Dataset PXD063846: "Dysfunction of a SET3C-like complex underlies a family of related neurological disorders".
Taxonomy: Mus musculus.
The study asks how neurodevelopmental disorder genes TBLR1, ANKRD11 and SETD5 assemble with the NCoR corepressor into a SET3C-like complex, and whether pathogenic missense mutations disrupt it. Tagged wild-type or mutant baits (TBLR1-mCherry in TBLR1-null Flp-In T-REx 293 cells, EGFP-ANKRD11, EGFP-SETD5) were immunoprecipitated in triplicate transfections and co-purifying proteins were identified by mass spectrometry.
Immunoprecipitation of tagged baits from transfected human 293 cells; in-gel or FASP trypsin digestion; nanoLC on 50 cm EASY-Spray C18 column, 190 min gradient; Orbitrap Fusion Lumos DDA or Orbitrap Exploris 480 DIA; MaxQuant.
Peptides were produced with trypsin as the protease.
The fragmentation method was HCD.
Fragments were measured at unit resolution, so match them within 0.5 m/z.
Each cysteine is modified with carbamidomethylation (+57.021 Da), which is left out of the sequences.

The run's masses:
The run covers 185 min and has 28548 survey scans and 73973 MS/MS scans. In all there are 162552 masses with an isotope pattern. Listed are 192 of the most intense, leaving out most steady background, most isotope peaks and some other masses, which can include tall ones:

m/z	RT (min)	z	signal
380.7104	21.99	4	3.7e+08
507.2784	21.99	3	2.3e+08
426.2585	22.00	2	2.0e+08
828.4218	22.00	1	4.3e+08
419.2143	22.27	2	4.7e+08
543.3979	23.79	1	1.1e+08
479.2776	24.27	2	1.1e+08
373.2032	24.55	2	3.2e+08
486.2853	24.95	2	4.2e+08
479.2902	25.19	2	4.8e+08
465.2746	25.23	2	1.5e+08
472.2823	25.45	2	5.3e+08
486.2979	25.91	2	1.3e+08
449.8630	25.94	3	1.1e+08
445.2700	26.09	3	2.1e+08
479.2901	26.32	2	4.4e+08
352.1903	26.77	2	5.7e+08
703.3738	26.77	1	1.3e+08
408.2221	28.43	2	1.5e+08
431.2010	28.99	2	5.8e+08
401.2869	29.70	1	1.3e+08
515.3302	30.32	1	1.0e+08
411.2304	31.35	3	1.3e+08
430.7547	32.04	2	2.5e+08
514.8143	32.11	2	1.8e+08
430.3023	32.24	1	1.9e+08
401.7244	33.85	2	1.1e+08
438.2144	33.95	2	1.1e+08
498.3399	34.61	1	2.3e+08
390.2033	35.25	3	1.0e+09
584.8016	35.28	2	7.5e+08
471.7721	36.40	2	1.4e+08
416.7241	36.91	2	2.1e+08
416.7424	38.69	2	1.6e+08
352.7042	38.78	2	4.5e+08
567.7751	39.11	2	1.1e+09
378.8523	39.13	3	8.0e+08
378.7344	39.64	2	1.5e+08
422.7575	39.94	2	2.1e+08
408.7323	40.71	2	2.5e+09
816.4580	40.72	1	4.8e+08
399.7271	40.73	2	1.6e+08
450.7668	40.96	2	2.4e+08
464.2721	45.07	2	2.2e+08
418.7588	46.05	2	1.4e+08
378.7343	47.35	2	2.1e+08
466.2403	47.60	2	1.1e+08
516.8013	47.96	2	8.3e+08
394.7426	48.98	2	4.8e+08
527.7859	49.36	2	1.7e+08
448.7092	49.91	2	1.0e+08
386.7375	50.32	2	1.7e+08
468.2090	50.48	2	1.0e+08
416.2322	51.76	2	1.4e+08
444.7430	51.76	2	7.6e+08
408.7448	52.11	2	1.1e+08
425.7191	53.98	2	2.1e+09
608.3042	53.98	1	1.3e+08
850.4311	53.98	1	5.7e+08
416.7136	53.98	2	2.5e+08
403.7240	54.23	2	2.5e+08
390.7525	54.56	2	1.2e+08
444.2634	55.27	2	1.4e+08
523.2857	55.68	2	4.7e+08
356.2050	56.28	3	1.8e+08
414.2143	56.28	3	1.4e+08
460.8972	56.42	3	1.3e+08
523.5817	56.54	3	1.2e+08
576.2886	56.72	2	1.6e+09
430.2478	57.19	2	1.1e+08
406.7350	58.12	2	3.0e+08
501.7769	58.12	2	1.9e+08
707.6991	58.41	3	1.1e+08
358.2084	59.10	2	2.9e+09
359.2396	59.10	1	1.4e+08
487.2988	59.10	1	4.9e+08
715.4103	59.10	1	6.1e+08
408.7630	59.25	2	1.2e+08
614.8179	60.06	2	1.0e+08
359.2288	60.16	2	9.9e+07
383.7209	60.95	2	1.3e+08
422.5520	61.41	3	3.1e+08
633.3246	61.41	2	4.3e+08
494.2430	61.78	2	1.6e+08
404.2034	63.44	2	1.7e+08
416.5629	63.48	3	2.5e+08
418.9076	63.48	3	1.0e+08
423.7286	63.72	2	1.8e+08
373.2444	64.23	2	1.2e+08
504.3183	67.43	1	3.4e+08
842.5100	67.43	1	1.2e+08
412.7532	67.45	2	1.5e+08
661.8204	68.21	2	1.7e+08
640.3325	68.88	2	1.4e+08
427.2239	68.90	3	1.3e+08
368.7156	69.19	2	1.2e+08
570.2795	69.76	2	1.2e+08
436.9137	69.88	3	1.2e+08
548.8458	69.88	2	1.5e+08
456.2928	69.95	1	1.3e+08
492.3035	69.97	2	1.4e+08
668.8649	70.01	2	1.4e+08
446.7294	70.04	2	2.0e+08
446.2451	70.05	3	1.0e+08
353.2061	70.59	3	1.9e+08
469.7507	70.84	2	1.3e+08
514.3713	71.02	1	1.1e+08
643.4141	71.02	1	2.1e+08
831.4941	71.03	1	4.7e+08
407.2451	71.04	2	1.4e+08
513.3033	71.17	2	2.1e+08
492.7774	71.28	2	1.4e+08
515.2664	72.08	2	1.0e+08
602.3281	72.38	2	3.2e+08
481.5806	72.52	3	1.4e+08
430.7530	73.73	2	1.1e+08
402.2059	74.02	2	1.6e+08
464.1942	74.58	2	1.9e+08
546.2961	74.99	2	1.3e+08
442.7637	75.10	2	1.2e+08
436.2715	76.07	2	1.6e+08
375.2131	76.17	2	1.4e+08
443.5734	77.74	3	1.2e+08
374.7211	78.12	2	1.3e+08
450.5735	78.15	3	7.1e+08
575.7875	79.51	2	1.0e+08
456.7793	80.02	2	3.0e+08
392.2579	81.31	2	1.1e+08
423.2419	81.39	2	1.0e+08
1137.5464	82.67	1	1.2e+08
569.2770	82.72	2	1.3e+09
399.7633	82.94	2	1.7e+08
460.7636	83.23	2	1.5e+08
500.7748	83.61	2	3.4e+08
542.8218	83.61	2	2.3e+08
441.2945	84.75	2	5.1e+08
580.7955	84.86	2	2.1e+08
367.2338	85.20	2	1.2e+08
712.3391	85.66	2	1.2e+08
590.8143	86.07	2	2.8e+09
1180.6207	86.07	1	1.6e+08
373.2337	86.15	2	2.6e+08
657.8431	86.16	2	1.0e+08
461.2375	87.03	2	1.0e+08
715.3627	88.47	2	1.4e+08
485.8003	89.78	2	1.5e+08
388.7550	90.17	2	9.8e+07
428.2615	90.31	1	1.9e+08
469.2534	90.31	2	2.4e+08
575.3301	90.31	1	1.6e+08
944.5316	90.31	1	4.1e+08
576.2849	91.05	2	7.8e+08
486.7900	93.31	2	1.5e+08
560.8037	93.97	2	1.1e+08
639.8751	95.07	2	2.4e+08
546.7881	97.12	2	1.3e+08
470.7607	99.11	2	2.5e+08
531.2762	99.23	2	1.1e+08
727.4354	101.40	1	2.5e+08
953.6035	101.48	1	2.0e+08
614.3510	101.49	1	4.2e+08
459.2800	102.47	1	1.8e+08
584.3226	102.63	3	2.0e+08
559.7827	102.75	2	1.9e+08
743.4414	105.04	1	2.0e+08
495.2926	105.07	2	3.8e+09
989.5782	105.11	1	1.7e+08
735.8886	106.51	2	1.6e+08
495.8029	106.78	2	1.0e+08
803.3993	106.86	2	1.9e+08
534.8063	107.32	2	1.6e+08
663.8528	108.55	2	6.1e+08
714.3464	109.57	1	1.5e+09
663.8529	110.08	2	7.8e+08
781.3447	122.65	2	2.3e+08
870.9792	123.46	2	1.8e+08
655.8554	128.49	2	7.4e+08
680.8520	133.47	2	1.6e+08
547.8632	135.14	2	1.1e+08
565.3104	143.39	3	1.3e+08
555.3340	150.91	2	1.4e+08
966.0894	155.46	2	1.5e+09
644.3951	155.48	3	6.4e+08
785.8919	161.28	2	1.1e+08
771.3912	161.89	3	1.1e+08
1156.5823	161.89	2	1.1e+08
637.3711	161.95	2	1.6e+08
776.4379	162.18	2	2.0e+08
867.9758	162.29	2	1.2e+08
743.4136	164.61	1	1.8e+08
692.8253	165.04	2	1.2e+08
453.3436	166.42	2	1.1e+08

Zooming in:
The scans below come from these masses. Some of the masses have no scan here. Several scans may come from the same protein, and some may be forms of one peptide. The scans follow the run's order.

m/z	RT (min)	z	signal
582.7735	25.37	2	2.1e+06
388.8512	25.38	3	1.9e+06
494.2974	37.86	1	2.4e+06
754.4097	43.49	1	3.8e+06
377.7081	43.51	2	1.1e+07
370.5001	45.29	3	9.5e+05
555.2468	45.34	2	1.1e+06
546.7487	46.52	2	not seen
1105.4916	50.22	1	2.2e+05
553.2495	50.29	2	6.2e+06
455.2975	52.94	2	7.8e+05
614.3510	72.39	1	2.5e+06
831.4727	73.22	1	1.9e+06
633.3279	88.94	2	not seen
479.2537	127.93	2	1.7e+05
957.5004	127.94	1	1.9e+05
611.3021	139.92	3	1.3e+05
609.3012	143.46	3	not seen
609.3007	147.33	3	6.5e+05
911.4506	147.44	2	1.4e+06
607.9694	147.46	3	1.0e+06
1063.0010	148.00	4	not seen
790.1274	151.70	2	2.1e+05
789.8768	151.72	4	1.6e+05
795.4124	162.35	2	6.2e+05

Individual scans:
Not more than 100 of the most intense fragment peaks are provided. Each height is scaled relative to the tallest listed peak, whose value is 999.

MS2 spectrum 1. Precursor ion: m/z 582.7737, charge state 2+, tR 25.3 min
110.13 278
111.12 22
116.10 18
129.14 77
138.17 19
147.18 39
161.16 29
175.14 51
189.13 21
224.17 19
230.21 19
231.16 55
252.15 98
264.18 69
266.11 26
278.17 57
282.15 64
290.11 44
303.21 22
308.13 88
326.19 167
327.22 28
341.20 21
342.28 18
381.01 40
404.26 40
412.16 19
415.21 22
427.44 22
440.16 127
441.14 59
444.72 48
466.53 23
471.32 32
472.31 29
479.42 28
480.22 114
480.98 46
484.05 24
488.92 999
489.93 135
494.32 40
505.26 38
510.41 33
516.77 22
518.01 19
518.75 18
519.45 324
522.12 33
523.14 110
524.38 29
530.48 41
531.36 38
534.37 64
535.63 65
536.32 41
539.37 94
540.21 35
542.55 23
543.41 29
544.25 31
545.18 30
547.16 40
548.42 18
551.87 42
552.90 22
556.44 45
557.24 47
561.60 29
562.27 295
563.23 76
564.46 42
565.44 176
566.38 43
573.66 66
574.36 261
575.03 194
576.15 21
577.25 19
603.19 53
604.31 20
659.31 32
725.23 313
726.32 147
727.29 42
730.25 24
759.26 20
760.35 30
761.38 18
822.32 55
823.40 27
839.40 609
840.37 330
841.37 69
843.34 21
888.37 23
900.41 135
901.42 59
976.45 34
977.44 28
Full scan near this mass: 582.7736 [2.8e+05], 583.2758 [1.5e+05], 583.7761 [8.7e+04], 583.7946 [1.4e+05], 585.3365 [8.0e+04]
Putative peptide: STHNYGTTQR [firm]
Labelled peaks:
110.13  Imm-H
161.16  a(2)
175.14  y(1)
189.13  b(2)
303.21  y(2)
308.13  b(3)-H2O
326.19  b(3)
404.26  y(3)
440.16  b(4)
488.92  y(8)++
505.26  y(4)
539.37  y(9)++
544.25  y(5)-H2O
562.27  y(5)
563.23  y(5) isotope
603.19  b(5)
604.31  b(5) isotope
725.23  y(6)
726.32  y(6) isotope
822.32  y(7)-NH3
823.40  y(7)-NH3 isotope
839.40  y(7)
840.37  y(7) isotope
976.45  y(8)

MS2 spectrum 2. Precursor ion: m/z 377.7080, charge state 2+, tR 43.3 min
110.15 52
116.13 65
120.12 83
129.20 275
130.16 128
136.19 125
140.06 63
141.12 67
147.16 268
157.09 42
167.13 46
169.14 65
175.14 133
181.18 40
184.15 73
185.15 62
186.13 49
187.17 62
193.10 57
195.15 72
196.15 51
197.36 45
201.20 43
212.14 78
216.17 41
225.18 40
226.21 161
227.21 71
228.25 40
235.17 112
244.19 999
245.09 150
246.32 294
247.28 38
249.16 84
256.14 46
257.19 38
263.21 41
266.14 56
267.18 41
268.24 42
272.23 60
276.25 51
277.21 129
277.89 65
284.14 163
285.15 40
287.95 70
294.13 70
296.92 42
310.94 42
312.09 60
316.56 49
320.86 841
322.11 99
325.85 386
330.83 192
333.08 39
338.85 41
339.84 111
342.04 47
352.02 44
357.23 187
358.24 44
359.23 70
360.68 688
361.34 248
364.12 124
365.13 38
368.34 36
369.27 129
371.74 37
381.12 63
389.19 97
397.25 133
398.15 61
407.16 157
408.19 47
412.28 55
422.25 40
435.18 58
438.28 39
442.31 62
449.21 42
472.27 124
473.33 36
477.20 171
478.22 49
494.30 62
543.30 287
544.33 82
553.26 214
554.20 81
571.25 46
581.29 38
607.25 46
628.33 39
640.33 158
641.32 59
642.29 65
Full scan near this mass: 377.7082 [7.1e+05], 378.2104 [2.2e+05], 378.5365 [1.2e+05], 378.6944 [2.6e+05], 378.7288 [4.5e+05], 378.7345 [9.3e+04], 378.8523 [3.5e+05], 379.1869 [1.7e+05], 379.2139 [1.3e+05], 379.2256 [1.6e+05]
Putative peptide: NPADLPK [good]
Labelled peaks:
147.16  y(1)
184.15  a(2)
195.15  b(2)-NH3
212.14  b(2)
226.21  y(2)-H2O
244.19  y(2)
266.14  b(3)-NH3
320.86  y(6)++
357.23  y(3)
358.24  y(3) isotope
381.12  b(4)-NH3
472.27  y(4)
473.33  y(4) isotope
543.30  y(5)
544.33  y(5) isotope
640.33  y(6)
641.32  y(6) isotope

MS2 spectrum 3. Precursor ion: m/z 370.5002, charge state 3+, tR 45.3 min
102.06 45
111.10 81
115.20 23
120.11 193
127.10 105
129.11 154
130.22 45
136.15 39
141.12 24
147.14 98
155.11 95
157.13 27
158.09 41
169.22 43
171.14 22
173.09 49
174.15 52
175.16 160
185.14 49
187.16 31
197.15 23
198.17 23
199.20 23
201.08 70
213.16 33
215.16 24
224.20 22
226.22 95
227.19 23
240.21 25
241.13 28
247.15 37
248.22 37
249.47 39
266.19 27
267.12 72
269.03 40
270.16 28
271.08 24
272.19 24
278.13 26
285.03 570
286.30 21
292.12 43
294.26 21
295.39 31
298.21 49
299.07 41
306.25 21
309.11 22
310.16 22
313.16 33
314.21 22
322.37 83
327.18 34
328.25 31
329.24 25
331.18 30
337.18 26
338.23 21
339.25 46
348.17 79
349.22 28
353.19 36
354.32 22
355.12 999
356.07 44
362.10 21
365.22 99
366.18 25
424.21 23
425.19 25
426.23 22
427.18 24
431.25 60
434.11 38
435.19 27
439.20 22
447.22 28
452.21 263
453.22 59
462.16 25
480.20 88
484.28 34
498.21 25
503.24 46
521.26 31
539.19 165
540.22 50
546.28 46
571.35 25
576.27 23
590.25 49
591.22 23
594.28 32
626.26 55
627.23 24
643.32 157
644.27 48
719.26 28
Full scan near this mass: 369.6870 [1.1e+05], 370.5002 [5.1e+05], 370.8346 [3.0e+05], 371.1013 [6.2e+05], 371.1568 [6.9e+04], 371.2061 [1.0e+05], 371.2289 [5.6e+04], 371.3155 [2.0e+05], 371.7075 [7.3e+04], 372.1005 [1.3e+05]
Putative peptide: GPAEESSSW(kyn)R [good]
Labelled peaks:
127.10  a(2)
155.11  b(2)
175.16  y(1)
226.22  b(3)
355.12  b(4)
356.07  b(4) isotope
365.22  y(2)
366.18  y(2) isotope
452.21  y(3)
453.22  y(3) isotope
484.28  b(5)
539.19  y(4)
540.22  y(4) isotope
626.26  y(5)
627.23  y(5) isotope

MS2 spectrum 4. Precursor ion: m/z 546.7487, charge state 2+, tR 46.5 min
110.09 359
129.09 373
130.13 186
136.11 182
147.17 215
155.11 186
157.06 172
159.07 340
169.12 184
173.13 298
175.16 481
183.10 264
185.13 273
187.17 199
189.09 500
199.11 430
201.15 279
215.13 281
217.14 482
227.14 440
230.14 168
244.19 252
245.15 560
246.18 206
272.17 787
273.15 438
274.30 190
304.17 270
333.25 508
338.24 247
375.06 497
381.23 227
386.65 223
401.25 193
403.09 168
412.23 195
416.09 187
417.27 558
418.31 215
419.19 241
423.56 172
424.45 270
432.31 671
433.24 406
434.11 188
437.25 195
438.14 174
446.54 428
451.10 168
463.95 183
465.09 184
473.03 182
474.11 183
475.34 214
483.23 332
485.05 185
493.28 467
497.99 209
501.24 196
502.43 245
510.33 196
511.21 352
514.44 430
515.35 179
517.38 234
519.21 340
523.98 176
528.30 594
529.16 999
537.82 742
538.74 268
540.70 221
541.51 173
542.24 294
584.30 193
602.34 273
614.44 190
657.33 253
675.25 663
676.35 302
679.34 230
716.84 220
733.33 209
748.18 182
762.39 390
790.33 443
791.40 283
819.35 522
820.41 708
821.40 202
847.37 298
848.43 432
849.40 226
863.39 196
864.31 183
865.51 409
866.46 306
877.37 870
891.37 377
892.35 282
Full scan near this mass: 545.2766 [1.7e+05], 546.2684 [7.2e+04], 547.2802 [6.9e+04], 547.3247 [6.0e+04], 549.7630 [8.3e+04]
Putative peptide: no reliable match

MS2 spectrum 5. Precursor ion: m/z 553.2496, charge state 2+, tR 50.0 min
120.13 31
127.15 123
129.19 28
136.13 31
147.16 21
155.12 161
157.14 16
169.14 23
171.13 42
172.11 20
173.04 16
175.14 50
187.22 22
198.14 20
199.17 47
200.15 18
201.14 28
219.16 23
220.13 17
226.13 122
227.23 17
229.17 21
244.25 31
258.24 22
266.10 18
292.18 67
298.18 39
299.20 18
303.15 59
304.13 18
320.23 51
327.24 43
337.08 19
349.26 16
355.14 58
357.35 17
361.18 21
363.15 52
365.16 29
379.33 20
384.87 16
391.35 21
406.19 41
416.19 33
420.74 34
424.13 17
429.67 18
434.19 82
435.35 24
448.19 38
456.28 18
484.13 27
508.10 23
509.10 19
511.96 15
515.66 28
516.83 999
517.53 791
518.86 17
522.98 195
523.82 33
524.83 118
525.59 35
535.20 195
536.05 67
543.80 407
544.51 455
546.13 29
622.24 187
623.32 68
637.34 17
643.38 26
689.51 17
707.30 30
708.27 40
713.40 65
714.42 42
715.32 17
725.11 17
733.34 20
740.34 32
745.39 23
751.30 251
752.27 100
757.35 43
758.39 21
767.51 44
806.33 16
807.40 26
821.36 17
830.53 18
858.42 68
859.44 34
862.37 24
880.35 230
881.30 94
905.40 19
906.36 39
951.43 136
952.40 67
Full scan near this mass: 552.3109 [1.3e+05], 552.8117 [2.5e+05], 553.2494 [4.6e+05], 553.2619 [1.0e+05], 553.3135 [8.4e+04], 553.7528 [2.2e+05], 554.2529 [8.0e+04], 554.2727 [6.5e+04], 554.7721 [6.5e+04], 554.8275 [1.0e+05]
Compared with scan 3, this peptide measures about 3.99 Da lighter. Recurring here: that scan's b(2), b(3), b(4), b(5) and y(1). Shifted by that mass: scan 3's y(2) to 361.18, y(3) to 448.19, y(4) to 535.20, y(5) to 622.24.
Putative peptide: GPAEESSSWR [firm]
Labelled peaks:
127.15  a(2)
155.12  b(2)
175.14  y(1)
198.14  a(3)
226.13  b(3)
327.24  a(4)
355.14  b(4)
361.18  y(2)
448.19  y(3)
484.13  b(5)
524.83  y(9)++
535.20  y(4)
536.05  y(4) isotope
544.51  precursor-H2O++
622.24  y(5)
623.32  y(5) isotope
733.34  y(6)-H2O
745.39  b(8)
751.30  y(6)
752.27  y(6) isotope
862.37  y(7)-H2O
880.35  y(7)
881.30  y(7) isotope
951.43  y(8)
952.40  y(8) isotope

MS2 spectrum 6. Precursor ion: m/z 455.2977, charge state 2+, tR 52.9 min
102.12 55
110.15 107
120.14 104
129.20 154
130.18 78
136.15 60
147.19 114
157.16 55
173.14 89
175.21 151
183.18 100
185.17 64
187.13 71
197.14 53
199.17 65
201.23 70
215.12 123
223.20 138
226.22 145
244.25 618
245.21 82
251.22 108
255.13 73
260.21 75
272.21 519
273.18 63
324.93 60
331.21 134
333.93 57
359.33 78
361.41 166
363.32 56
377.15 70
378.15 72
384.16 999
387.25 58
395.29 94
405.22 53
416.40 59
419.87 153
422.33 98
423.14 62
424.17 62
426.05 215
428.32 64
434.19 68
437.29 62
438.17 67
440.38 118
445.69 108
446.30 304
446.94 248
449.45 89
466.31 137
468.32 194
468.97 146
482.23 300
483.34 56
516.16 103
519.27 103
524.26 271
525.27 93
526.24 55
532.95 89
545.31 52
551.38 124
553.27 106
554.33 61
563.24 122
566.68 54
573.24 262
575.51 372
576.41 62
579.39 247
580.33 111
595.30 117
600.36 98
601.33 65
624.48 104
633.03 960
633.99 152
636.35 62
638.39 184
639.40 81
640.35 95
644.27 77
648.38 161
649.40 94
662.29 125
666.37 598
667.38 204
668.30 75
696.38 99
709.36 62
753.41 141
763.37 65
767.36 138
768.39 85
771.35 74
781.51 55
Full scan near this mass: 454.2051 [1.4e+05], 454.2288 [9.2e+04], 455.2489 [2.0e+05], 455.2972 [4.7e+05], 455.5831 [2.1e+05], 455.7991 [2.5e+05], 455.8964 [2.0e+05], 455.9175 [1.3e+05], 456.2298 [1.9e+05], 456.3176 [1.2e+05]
Putative peptide: RIPVLSPK [good] / RSPVLLPK [speculative]
Labelled peaks, assuming the first:
129.20  a(1) or y(1)-H2O
147.19  y(1)
226.22  y(2)-H2O
244.25  y(2)
272.21  y(5)++
331.21  y(3)
446.30  precursor-H2O++
466.31  b(4)
579.39  b(5)
580.33  b(5) isotope
640.35  y(6)
648.38  b(6)-H2O
666.37  b(6)
667.38  b(6) isotope
753.41  y(7)
763.37  b(7)

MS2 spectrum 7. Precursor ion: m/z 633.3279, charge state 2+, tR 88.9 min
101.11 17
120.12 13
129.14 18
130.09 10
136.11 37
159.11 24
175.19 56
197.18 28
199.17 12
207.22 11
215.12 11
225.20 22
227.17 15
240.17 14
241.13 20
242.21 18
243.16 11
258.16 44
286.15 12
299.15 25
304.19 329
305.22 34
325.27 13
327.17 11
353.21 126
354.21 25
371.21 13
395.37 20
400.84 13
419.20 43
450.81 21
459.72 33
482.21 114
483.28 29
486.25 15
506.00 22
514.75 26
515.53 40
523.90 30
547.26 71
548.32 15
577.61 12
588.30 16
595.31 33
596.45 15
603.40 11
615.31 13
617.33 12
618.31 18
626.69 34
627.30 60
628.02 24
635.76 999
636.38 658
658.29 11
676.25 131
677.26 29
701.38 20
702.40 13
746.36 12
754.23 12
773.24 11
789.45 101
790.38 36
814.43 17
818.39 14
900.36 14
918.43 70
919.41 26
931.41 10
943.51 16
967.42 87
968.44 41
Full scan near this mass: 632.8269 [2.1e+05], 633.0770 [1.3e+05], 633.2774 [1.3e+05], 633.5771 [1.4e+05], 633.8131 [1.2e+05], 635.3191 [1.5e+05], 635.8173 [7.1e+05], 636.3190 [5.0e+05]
Putative peptide: no peptide assigned

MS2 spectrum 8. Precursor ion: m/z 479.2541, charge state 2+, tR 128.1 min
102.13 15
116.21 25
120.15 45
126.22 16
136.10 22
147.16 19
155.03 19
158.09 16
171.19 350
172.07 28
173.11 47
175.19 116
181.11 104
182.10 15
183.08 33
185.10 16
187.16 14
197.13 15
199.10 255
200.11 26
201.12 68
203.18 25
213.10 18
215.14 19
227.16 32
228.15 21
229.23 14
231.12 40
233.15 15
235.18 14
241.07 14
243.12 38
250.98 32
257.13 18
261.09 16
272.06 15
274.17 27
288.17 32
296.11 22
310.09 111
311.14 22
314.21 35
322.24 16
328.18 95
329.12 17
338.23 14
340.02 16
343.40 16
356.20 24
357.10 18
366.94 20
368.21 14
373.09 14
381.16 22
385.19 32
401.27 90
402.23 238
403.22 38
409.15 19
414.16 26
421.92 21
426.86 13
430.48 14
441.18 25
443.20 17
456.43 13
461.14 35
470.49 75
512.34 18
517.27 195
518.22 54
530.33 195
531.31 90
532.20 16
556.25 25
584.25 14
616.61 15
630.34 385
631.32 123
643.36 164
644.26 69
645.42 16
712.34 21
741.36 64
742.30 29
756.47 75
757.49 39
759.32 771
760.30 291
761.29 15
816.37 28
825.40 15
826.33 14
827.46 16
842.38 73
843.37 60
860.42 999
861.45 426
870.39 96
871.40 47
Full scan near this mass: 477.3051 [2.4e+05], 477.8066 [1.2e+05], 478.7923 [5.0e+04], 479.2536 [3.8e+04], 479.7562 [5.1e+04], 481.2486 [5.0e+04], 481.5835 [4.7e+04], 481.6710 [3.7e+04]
Putative peptide: PTELDQVR [firm]
Labelled peaks:
171.19  a(2)
175.19  y(1)
181.11  b(2)-H2O
199.10  b(2)
274.17  y(2)
310.09  b(3)-H2O
328.18  b(3)
385.19  y(3)-NH3
402.23  y(3)
403.22  y(3) isotope
441.18  b(4)
517.27  y(4)
518.22  y(4) isotope
556.25  b(5)
630.34  y(5)
631.32  y(5) isotope
741.36  y(6)-H2O
759.32  y(6)
760.30  y(6) isotope
842.38  y(7)-H2O
860.42  y(7)
861.45  y(7) isotope

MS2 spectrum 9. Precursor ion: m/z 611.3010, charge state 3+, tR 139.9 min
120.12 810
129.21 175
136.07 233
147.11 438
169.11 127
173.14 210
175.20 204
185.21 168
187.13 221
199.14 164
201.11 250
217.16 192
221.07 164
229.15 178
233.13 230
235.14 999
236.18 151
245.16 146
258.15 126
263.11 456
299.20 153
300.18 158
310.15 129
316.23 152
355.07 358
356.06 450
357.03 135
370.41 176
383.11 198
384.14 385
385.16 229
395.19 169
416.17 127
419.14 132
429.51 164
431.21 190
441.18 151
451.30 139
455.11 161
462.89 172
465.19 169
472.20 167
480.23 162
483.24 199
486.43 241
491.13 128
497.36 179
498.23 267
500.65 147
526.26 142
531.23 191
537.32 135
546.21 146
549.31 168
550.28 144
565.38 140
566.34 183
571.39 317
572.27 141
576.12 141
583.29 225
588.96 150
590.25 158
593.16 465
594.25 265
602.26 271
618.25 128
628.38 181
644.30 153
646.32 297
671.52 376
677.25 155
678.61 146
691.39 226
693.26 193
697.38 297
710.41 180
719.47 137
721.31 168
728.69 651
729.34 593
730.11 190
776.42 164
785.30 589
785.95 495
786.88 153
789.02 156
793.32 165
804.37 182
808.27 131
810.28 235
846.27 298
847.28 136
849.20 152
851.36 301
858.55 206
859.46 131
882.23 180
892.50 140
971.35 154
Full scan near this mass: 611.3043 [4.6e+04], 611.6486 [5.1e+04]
Putative peptide: DFIDSLGLLHEQ(deam)NMAK [tentative] / DFIDSLGLLHEQN(deam)MAK [tentative]
Labelled peaks, assuming the first:
120.12  Imm-F
147.11  y(1)
235.14  a(2)
263.11  b(2)
431.21  b(8)++
486.43  y(8)++ or y(13)+++
491.13  b(4)
571.39  y(10)++
671.52  y(12)++
691.39  b(6)
721.31  y(6)
728.69  y(13)++
785.30  y(14)++
971.35  y(8)

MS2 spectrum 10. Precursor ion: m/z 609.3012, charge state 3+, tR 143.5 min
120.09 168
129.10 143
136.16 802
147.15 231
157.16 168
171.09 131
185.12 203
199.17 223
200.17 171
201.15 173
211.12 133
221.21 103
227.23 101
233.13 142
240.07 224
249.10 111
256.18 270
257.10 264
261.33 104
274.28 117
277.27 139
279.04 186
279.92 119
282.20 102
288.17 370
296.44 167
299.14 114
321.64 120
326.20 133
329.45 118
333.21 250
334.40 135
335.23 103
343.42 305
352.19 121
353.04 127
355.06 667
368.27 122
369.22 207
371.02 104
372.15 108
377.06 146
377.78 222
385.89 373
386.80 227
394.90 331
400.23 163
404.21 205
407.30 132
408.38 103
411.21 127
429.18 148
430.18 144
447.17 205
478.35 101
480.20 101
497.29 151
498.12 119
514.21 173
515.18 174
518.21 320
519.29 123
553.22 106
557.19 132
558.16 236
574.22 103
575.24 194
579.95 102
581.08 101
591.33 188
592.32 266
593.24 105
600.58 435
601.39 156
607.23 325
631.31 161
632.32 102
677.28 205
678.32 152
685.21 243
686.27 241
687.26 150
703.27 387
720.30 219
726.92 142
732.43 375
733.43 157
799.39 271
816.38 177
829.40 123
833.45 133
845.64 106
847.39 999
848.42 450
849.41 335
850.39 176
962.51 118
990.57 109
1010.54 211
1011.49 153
Putative peptide: QQW(kyn)QQLYDTLNAWK [good]
Labelled peaks:
129.10  y(1)-H2O or b(2)++
136.16  Imm-Y
147.15  y(1)
240.07  b(2)-NH3
288.17  b(4)++
333.21  y(2)
404.21  y(3)
429.18  b(3)-H2O
447.17  b(3)
518.21  y(4)
519.29  y(4) isotope
557.19  b(4)-H2O
575.24  b(4)
631.31  y(5)
703.27  b(5)
732.43  y(6)
733.43  y(6) isotope
799.39  b(6)-NH3
816.38  b(6)
847.39  y(7)
848.42  y(7) isotope
1010.54  y(8)
1011.49  y(8) isotope

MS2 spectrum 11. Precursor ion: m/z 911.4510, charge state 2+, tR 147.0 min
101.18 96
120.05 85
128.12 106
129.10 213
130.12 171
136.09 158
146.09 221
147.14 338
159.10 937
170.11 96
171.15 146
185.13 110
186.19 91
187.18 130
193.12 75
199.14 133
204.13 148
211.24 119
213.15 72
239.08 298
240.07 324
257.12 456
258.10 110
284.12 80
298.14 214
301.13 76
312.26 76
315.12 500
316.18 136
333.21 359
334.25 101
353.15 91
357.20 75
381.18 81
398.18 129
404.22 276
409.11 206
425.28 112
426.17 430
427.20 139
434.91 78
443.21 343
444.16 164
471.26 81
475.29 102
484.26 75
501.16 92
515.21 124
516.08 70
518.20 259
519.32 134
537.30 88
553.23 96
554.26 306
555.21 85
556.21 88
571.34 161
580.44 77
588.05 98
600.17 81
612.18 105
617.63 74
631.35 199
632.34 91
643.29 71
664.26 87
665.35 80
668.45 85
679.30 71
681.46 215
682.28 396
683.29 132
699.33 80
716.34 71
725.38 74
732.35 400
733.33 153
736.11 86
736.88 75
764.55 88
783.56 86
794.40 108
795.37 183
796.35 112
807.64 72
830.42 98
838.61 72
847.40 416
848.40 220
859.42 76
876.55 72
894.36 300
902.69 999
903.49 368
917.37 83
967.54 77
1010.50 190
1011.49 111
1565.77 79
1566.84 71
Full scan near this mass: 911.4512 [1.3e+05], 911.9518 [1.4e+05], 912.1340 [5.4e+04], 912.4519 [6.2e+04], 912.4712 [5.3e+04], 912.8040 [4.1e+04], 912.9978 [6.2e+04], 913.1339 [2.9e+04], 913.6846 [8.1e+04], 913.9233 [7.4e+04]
Compared with scan 10, the neutral mass is about 3.99 Da lighter. Recurring here: that scan's y(1), y(2), y(3), y(4), y(5), y(6), y(7) and y(8). Moved by the same mass: that scan's b(3) to 443.21, b(4) to 571.34, b(5) to 699.33.
Putative peptide: QQWQQLYDTLNAWK [firm]
Labelled peaks:
101.18  a(1)
129.10  y(1)-H2O
136.09  Imm-Y
147.14  y(1)
159.10  Imm-W
239.08  b(2)-H2O
240.07  b(2)-NH3
257.12  b(2)
315.12  y(2)-H2O
333.21  y(2)
404.22  y(3)
425.28  b(3)-H2O
426.17  b(3)-NH3
427.20  b(3)-NH3 isotope
443.21  b(3)
518.20  y(4)
553.23  b(4)-H2O
554.26  b(4)-NH3
555.21  b(4)-NH3 isotope
571.34  b(4)
631.35  y(5)
632.34  y(5) isotope
682.28  b(5)-NH3
683.29  b(5)-NH3 isotope
699.33  b(5)
732.35  y(6)
733.33  y(6) isotope
783.56  y(12)++
794.40  b(6)-H2O
795.37  b(6)-NH3
796.35  b(6)-NH3 isotope
830.42  y(7)-NH3
847.40  y(7)
848.40  y(7) isotope
902.69  precursor-H2O++
1010.50  y(8)
1011.49  y(8) isotope
1565.77  y(12)
1566.84  y(12) isotope

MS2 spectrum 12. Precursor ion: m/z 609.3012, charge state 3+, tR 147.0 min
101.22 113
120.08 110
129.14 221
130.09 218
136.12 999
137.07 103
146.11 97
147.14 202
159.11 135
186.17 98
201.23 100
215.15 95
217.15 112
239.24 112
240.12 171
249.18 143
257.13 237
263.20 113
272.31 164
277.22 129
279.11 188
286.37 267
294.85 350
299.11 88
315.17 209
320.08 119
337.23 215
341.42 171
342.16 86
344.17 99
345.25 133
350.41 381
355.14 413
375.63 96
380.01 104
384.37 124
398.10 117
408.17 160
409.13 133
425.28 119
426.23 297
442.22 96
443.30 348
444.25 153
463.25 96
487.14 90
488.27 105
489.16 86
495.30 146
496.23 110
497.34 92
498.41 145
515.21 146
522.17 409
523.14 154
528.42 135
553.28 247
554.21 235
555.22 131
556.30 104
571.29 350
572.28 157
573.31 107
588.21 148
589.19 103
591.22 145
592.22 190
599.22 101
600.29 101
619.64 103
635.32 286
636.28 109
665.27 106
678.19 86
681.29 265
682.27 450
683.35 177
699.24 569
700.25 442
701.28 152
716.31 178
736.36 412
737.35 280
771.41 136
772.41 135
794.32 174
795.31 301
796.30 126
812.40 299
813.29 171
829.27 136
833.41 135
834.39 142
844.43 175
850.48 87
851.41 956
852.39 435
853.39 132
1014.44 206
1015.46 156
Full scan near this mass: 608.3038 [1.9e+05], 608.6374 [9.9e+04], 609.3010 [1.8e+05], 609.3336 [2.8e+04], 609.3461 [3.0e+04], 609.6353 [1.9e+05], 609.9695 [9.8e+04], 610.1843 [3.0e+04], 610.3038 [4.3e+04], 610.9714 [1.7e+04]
Compared with scan 11, this peptide measures about 3.99 Da heavier. Recurring here: that scan's b(2), b(3), b(4), b(5) and y(1). Moved by the same mass: scan 11's y(2) to 337.23, y(3) to 408.17, y(4) to 522.17, y(5) to 635.32, y(6) to 736.36.
Putative peptide: QQWQQLYDTLNAW(kyn)K [good]
Labelled peaks:
136.12  Imm-Y
147.14  y(1)
159.11  Imm-W
240.12  b(2)-NH3
257.13  b(2)
337.23  y(2)
408.17  y(3)
426.23  y(7)++ or b(3)-NH3
443.30  b(3)
488.27  b(7)++
522.17  y(4)
523.14  y(4) isotope
553.28  b(4)-H2O
571.29  b(4)
572.28  b(4) isotope
635.32  y(5)
636.28  y(5) isotope
681.29  b(5)-H2O
682.27  b(5)-NH3
683.35  b(5)-NH3 isotope
699.24  b(5)
736.36  y(6)
795.31  b(6)-NH3
796.30  b(6)-NH3 isotope
812.40  b(6)
813.29  b(6) isotope
851.41  y(7)
852.39  y(7) isotope
1014.44  y(8)
1015.46  y(8) isotope

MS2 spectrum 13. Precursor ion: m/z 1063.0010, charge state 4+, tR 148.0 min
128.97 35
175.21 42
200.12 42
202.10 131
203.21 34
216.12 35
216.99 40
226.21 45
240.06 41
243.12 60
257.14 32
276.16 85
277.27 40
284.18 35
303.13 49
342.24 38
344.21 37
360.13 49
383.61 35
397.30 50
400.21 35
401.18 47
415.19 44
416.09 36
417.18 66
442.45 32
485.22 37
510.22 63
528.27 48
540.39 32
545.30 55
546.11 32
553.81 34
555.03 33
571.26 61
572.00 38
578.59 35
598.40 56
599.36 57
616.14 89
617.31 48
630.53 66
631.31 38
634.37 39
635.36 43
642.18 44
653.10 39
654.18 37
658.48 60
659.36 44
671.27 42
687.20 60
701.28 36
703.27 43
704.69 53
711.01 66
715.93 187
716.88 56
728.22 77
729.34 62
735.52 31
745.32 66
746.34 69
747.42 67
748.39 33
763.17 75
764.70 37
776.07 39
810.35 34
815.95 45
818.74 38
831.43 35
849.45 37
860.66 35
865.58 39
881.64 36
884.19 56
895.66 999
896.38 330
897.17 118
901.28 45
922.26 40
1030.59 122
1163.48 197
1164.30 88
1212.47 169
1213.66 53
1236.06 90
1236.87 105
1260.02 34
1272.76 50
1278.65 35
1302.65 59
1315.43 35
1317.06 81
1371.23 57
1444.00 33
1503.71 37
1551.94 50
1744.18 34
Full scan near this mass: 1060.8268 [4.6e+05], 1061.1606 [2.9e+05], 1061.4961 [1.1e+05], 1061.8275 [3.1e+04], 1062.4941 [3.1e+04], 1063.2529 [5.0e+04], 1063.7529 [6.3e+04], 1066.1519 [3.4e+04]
Putative peptide: SNTGGQAFPQCVFDHW(kyn)QILPGDPFDNSSRPSQVVAETR [fair]
Labelled peaks:
175.21  y(1)
202.10  b(2)
276.16  y(2)
303.13  b(3)
342.24  b(4)-H2O
360.13  b(4)
417.18  b(5)
545.30  b(6)
616.14  b(7)
617.31  b(7) isotope
715.93  y(13)++
745.32  b(8)-H2O
895.66  y(16)++
1236.06  y(32)+++

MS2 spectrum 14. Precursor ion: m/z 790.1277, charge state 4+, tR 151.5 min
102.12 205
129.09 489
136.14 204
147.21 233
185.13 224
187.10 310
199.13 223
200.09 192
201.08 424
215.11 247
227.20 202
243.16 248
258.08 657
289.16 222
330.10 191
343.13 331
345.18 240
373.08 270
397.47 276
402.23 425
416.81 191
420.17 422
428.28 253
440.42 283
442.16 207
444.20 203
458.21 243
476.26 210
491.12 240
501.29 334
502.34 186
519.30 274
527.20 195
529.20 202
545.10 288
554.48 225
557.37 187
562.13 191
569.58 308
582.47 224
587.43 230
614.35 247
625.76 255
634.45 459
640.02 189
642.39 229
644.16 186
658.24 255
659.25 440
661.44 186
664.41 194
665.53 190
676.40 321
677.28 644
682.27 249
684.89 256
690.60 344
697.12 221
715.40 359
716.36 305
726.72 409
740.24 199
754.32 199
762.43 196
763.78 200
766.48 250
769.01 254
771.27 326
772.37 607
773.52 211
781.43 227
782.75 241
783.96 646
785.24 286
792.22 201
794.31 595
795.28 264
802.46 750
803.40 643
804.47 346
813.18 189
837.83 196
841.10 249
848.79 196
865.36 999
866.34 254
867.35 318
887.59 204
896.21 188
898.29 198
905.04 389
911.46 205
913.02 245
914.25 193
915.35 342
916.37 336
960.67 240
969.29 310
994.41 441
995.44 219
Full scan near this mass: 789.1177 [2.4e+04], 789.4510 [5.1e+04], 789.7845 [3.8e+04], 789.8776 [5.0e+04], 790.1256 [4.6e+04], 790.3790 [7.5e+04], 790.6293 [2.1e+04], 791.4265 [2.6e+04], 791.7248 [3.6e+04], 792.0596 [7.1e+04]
Putative peptide: GAELSEENSEGGLHVDLAQIIEACDVCLK selected as M+1 [tentative] / GAEISEENSEGGLHVDLAQIIEACDVCLK selected as M+1 [tentative]
Labelled peaks, assuming the first:
129.09  b(2)
147.21  y(1)
243.16  y(2)-NH3
258.08  b(3)
402.23  y(3)-H2O
420.17  y(3)
458.21  b(5)
501.29  y(4)-H2O
519.30  y(4)
634.45  y(5)
794.31  y(6)
795.28  y(6) isotope
865.36  y(7)
866.34  y(7) isotope
905.04  b(18)++
969.29  b(19)++
994.41  y(8)
995.44  y(8) isotope

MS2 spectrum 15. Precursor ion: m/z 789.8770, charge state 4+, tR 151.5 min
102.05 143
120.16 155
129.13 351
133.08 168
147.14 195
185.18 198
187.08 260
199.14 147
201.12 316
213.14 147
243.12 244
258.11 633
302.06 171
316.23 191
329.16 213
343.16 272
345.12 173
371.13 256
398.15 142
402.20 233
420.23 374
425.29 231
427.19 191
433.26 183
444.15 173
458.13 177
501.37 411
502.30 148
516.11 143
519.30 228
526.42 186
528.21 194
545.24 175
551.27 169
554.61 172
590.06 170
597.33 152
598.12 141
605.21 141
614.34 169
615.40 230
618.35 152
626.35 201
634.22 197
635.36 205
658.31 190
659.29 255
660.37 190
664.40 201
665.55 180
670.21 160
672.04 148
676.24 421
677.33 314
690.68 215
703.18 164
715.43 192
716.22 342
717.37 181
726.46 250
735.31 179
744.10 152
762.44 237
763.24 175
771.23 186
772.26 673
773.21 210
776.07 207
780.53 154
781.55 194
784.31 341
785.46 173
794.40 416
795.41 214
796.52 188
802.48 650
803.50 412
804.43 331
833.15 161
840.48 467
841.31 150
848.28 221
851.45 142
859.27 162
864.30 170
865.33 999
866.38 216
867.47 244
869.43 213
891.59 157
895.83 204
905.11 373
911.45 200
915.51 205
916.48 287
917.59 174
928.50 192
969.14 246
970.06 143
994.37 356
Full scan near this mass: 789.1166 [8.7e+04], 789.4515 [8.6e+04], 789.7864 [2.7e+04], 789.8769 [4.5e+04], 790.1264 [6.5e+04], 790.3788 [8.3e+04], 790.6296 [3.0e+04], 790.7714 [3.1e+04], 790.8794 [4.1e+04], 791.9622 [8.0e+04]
Putative peptide: GAELSEENSEGGLHVDLAQIIEACDVCLK [tentative] / GAEISEENSEGGLHVDLAQIIEACDVCLK [tentative]
Labelled peaks, assuming the first:
129.13  b(2)
147.14  y(1)
243.12  y(2)-NH3
258.11  b(3)
371.13  b(4)
402.20  y(3)-H2O
420.23  y(3)
458.13  b(5)
519.30  y(4)
634.22  y(5)
716.22  b(7)
717.37  b(7) isotope
794.40  y(6)
795.41  y(6) isotope
865.33  y(7)
866.38  y(7) isotope
869.43  b(17)++
905.11  b(18)++
969.14  b(19)++
994.37  y(8)

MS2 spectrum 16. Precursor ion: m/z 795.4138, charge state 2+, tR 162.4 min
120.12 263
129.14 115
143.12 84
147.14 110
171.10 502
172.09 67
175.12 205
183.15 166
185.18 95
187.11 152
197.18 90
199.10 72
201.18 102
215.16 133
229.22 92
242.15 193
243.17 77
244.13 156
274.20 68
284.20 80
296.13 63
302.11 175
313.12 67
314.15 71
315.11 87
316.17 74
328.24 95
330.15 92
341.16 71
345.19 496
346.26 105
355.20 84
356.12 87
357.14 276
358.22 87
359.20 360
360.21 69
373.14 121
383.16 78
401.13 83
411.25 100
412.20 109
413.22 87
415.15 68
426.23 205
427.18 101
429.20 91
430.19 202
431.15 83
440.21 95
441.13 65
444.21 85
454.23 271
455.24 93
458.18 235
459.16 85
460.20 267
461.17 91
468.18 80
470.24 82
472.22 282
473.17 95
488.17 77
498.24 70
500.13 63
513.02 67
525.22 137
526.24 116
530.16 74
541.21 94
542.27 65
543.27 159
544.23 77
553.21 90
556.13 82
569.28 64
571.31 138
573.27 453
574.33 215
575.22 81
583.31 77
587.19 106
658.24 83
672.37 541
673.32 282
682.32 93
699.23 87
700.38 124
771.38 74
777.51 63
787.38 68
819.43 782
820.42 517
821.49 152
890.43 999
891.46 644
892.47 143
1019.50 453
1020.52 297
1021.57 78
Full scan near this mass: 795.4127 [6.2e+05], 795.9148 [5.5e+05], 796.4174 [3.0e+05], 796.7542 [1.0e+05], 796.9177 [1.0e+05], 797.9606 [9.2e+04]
Putative peptide: IGADDVEAFVIDAVR [firm]
Labelled peaks:
120.12  Imm-F
143.12  a(2)
171.10  b(2)
175.12  y(1)
242.15  b(3)
274.20  y(2)
345.19  y(3)
357.14  b(4)
358.22  b(4) isotope
444.21  a(5)
454.23  b(5)-H2O
455.24  b(5)-H2O isotope
460.20  y(4)
461.17  y(4) isotope
472.22  b(5)
473.17  b(5) isotope
543.27  a(6)
553.21  b(6)-H2O
571.31  b(6)
573.27  y(5)
574.33  y(5) isotope
672.37  y(6)
673.32  y(6) isotope
682.32  b(7)-H2O
700.38  b(7)
771.38  b(8)
819.43  y(7)
820.42  y(7) isotope
890.43  y(8)
891.46  y(8) isotope
1019.50  y(9)
1020.52  y(9) isotope

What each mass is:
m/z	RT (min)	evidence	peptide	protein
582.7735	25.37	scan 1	STHNYGTTQR	-
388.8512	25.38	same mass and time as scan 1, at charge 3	STHNYGTTQR	-
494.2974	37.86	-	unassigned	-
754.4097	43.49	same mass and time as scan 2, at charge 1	NPADLPK	Eef2
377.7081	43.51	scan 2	NPADLPK	Eef2
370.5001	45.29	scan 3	GPAEESSSW(kyn)R	-
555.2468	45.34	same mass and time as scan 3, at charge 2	GPAEESSSW(kyn)R	-
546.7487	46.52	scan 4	unassigned	-
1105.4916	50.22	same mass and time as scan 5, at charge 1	GPAEESSSWR	-
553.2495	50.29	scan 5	GPAEESSSWR	-
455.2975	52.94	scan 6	RIPVLSPK	-
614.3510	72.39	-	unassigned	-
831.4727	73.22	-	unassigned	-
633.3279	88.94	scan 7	unassigned	-
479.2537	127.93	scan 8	PTELDQVR	Eif3m
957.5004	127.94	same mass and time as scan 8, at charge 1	PTELDQVR	Eif3m
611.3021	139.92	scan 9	DFIDSLGLLHEQ(deam)NMAK (site uncertain)	Eif3m
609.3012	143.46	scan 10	QQW(kyn)QQLYDTLNAWK	Eif3m
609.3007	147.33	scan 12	QQWQQLYDTLNAW(kyn)K	Eif3m
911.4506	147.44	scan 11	QQWQQLYDTLNAWK	Eif3m
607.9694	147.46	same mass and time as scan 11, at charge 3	QQWQQLYDTLNAWK	Eif3m
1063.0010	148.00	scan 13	SNTGGQAFPQCVFDHW(kyn)QILPGDPFDNSSRPSQVVAETR (uncertain)	Eef2, if the peptide is right
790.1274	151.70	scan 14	GAELSEENSEGGLHVDLAQIIEACDVCLK selected as M+1 (I or L uncertain)	Eif3m
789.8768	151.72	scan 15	GAELSEENSEGGLHVDLAQIIEACDVCLK (I or L uncertain)	Eif3m
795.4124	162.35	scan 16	IGADDVEAFVIDAVR	Eif3m

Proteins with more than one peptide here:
- Scans 8, 9, 10, 11, 12, 14, 15 and 16: 5 peptides of Eukaryotic translation initiation factor 3 subunit M (Eif3m, Q99JX4). These scans cover residues 26-54, 141-148, 261-276, 303-317 and 345-358 of its 374 residues.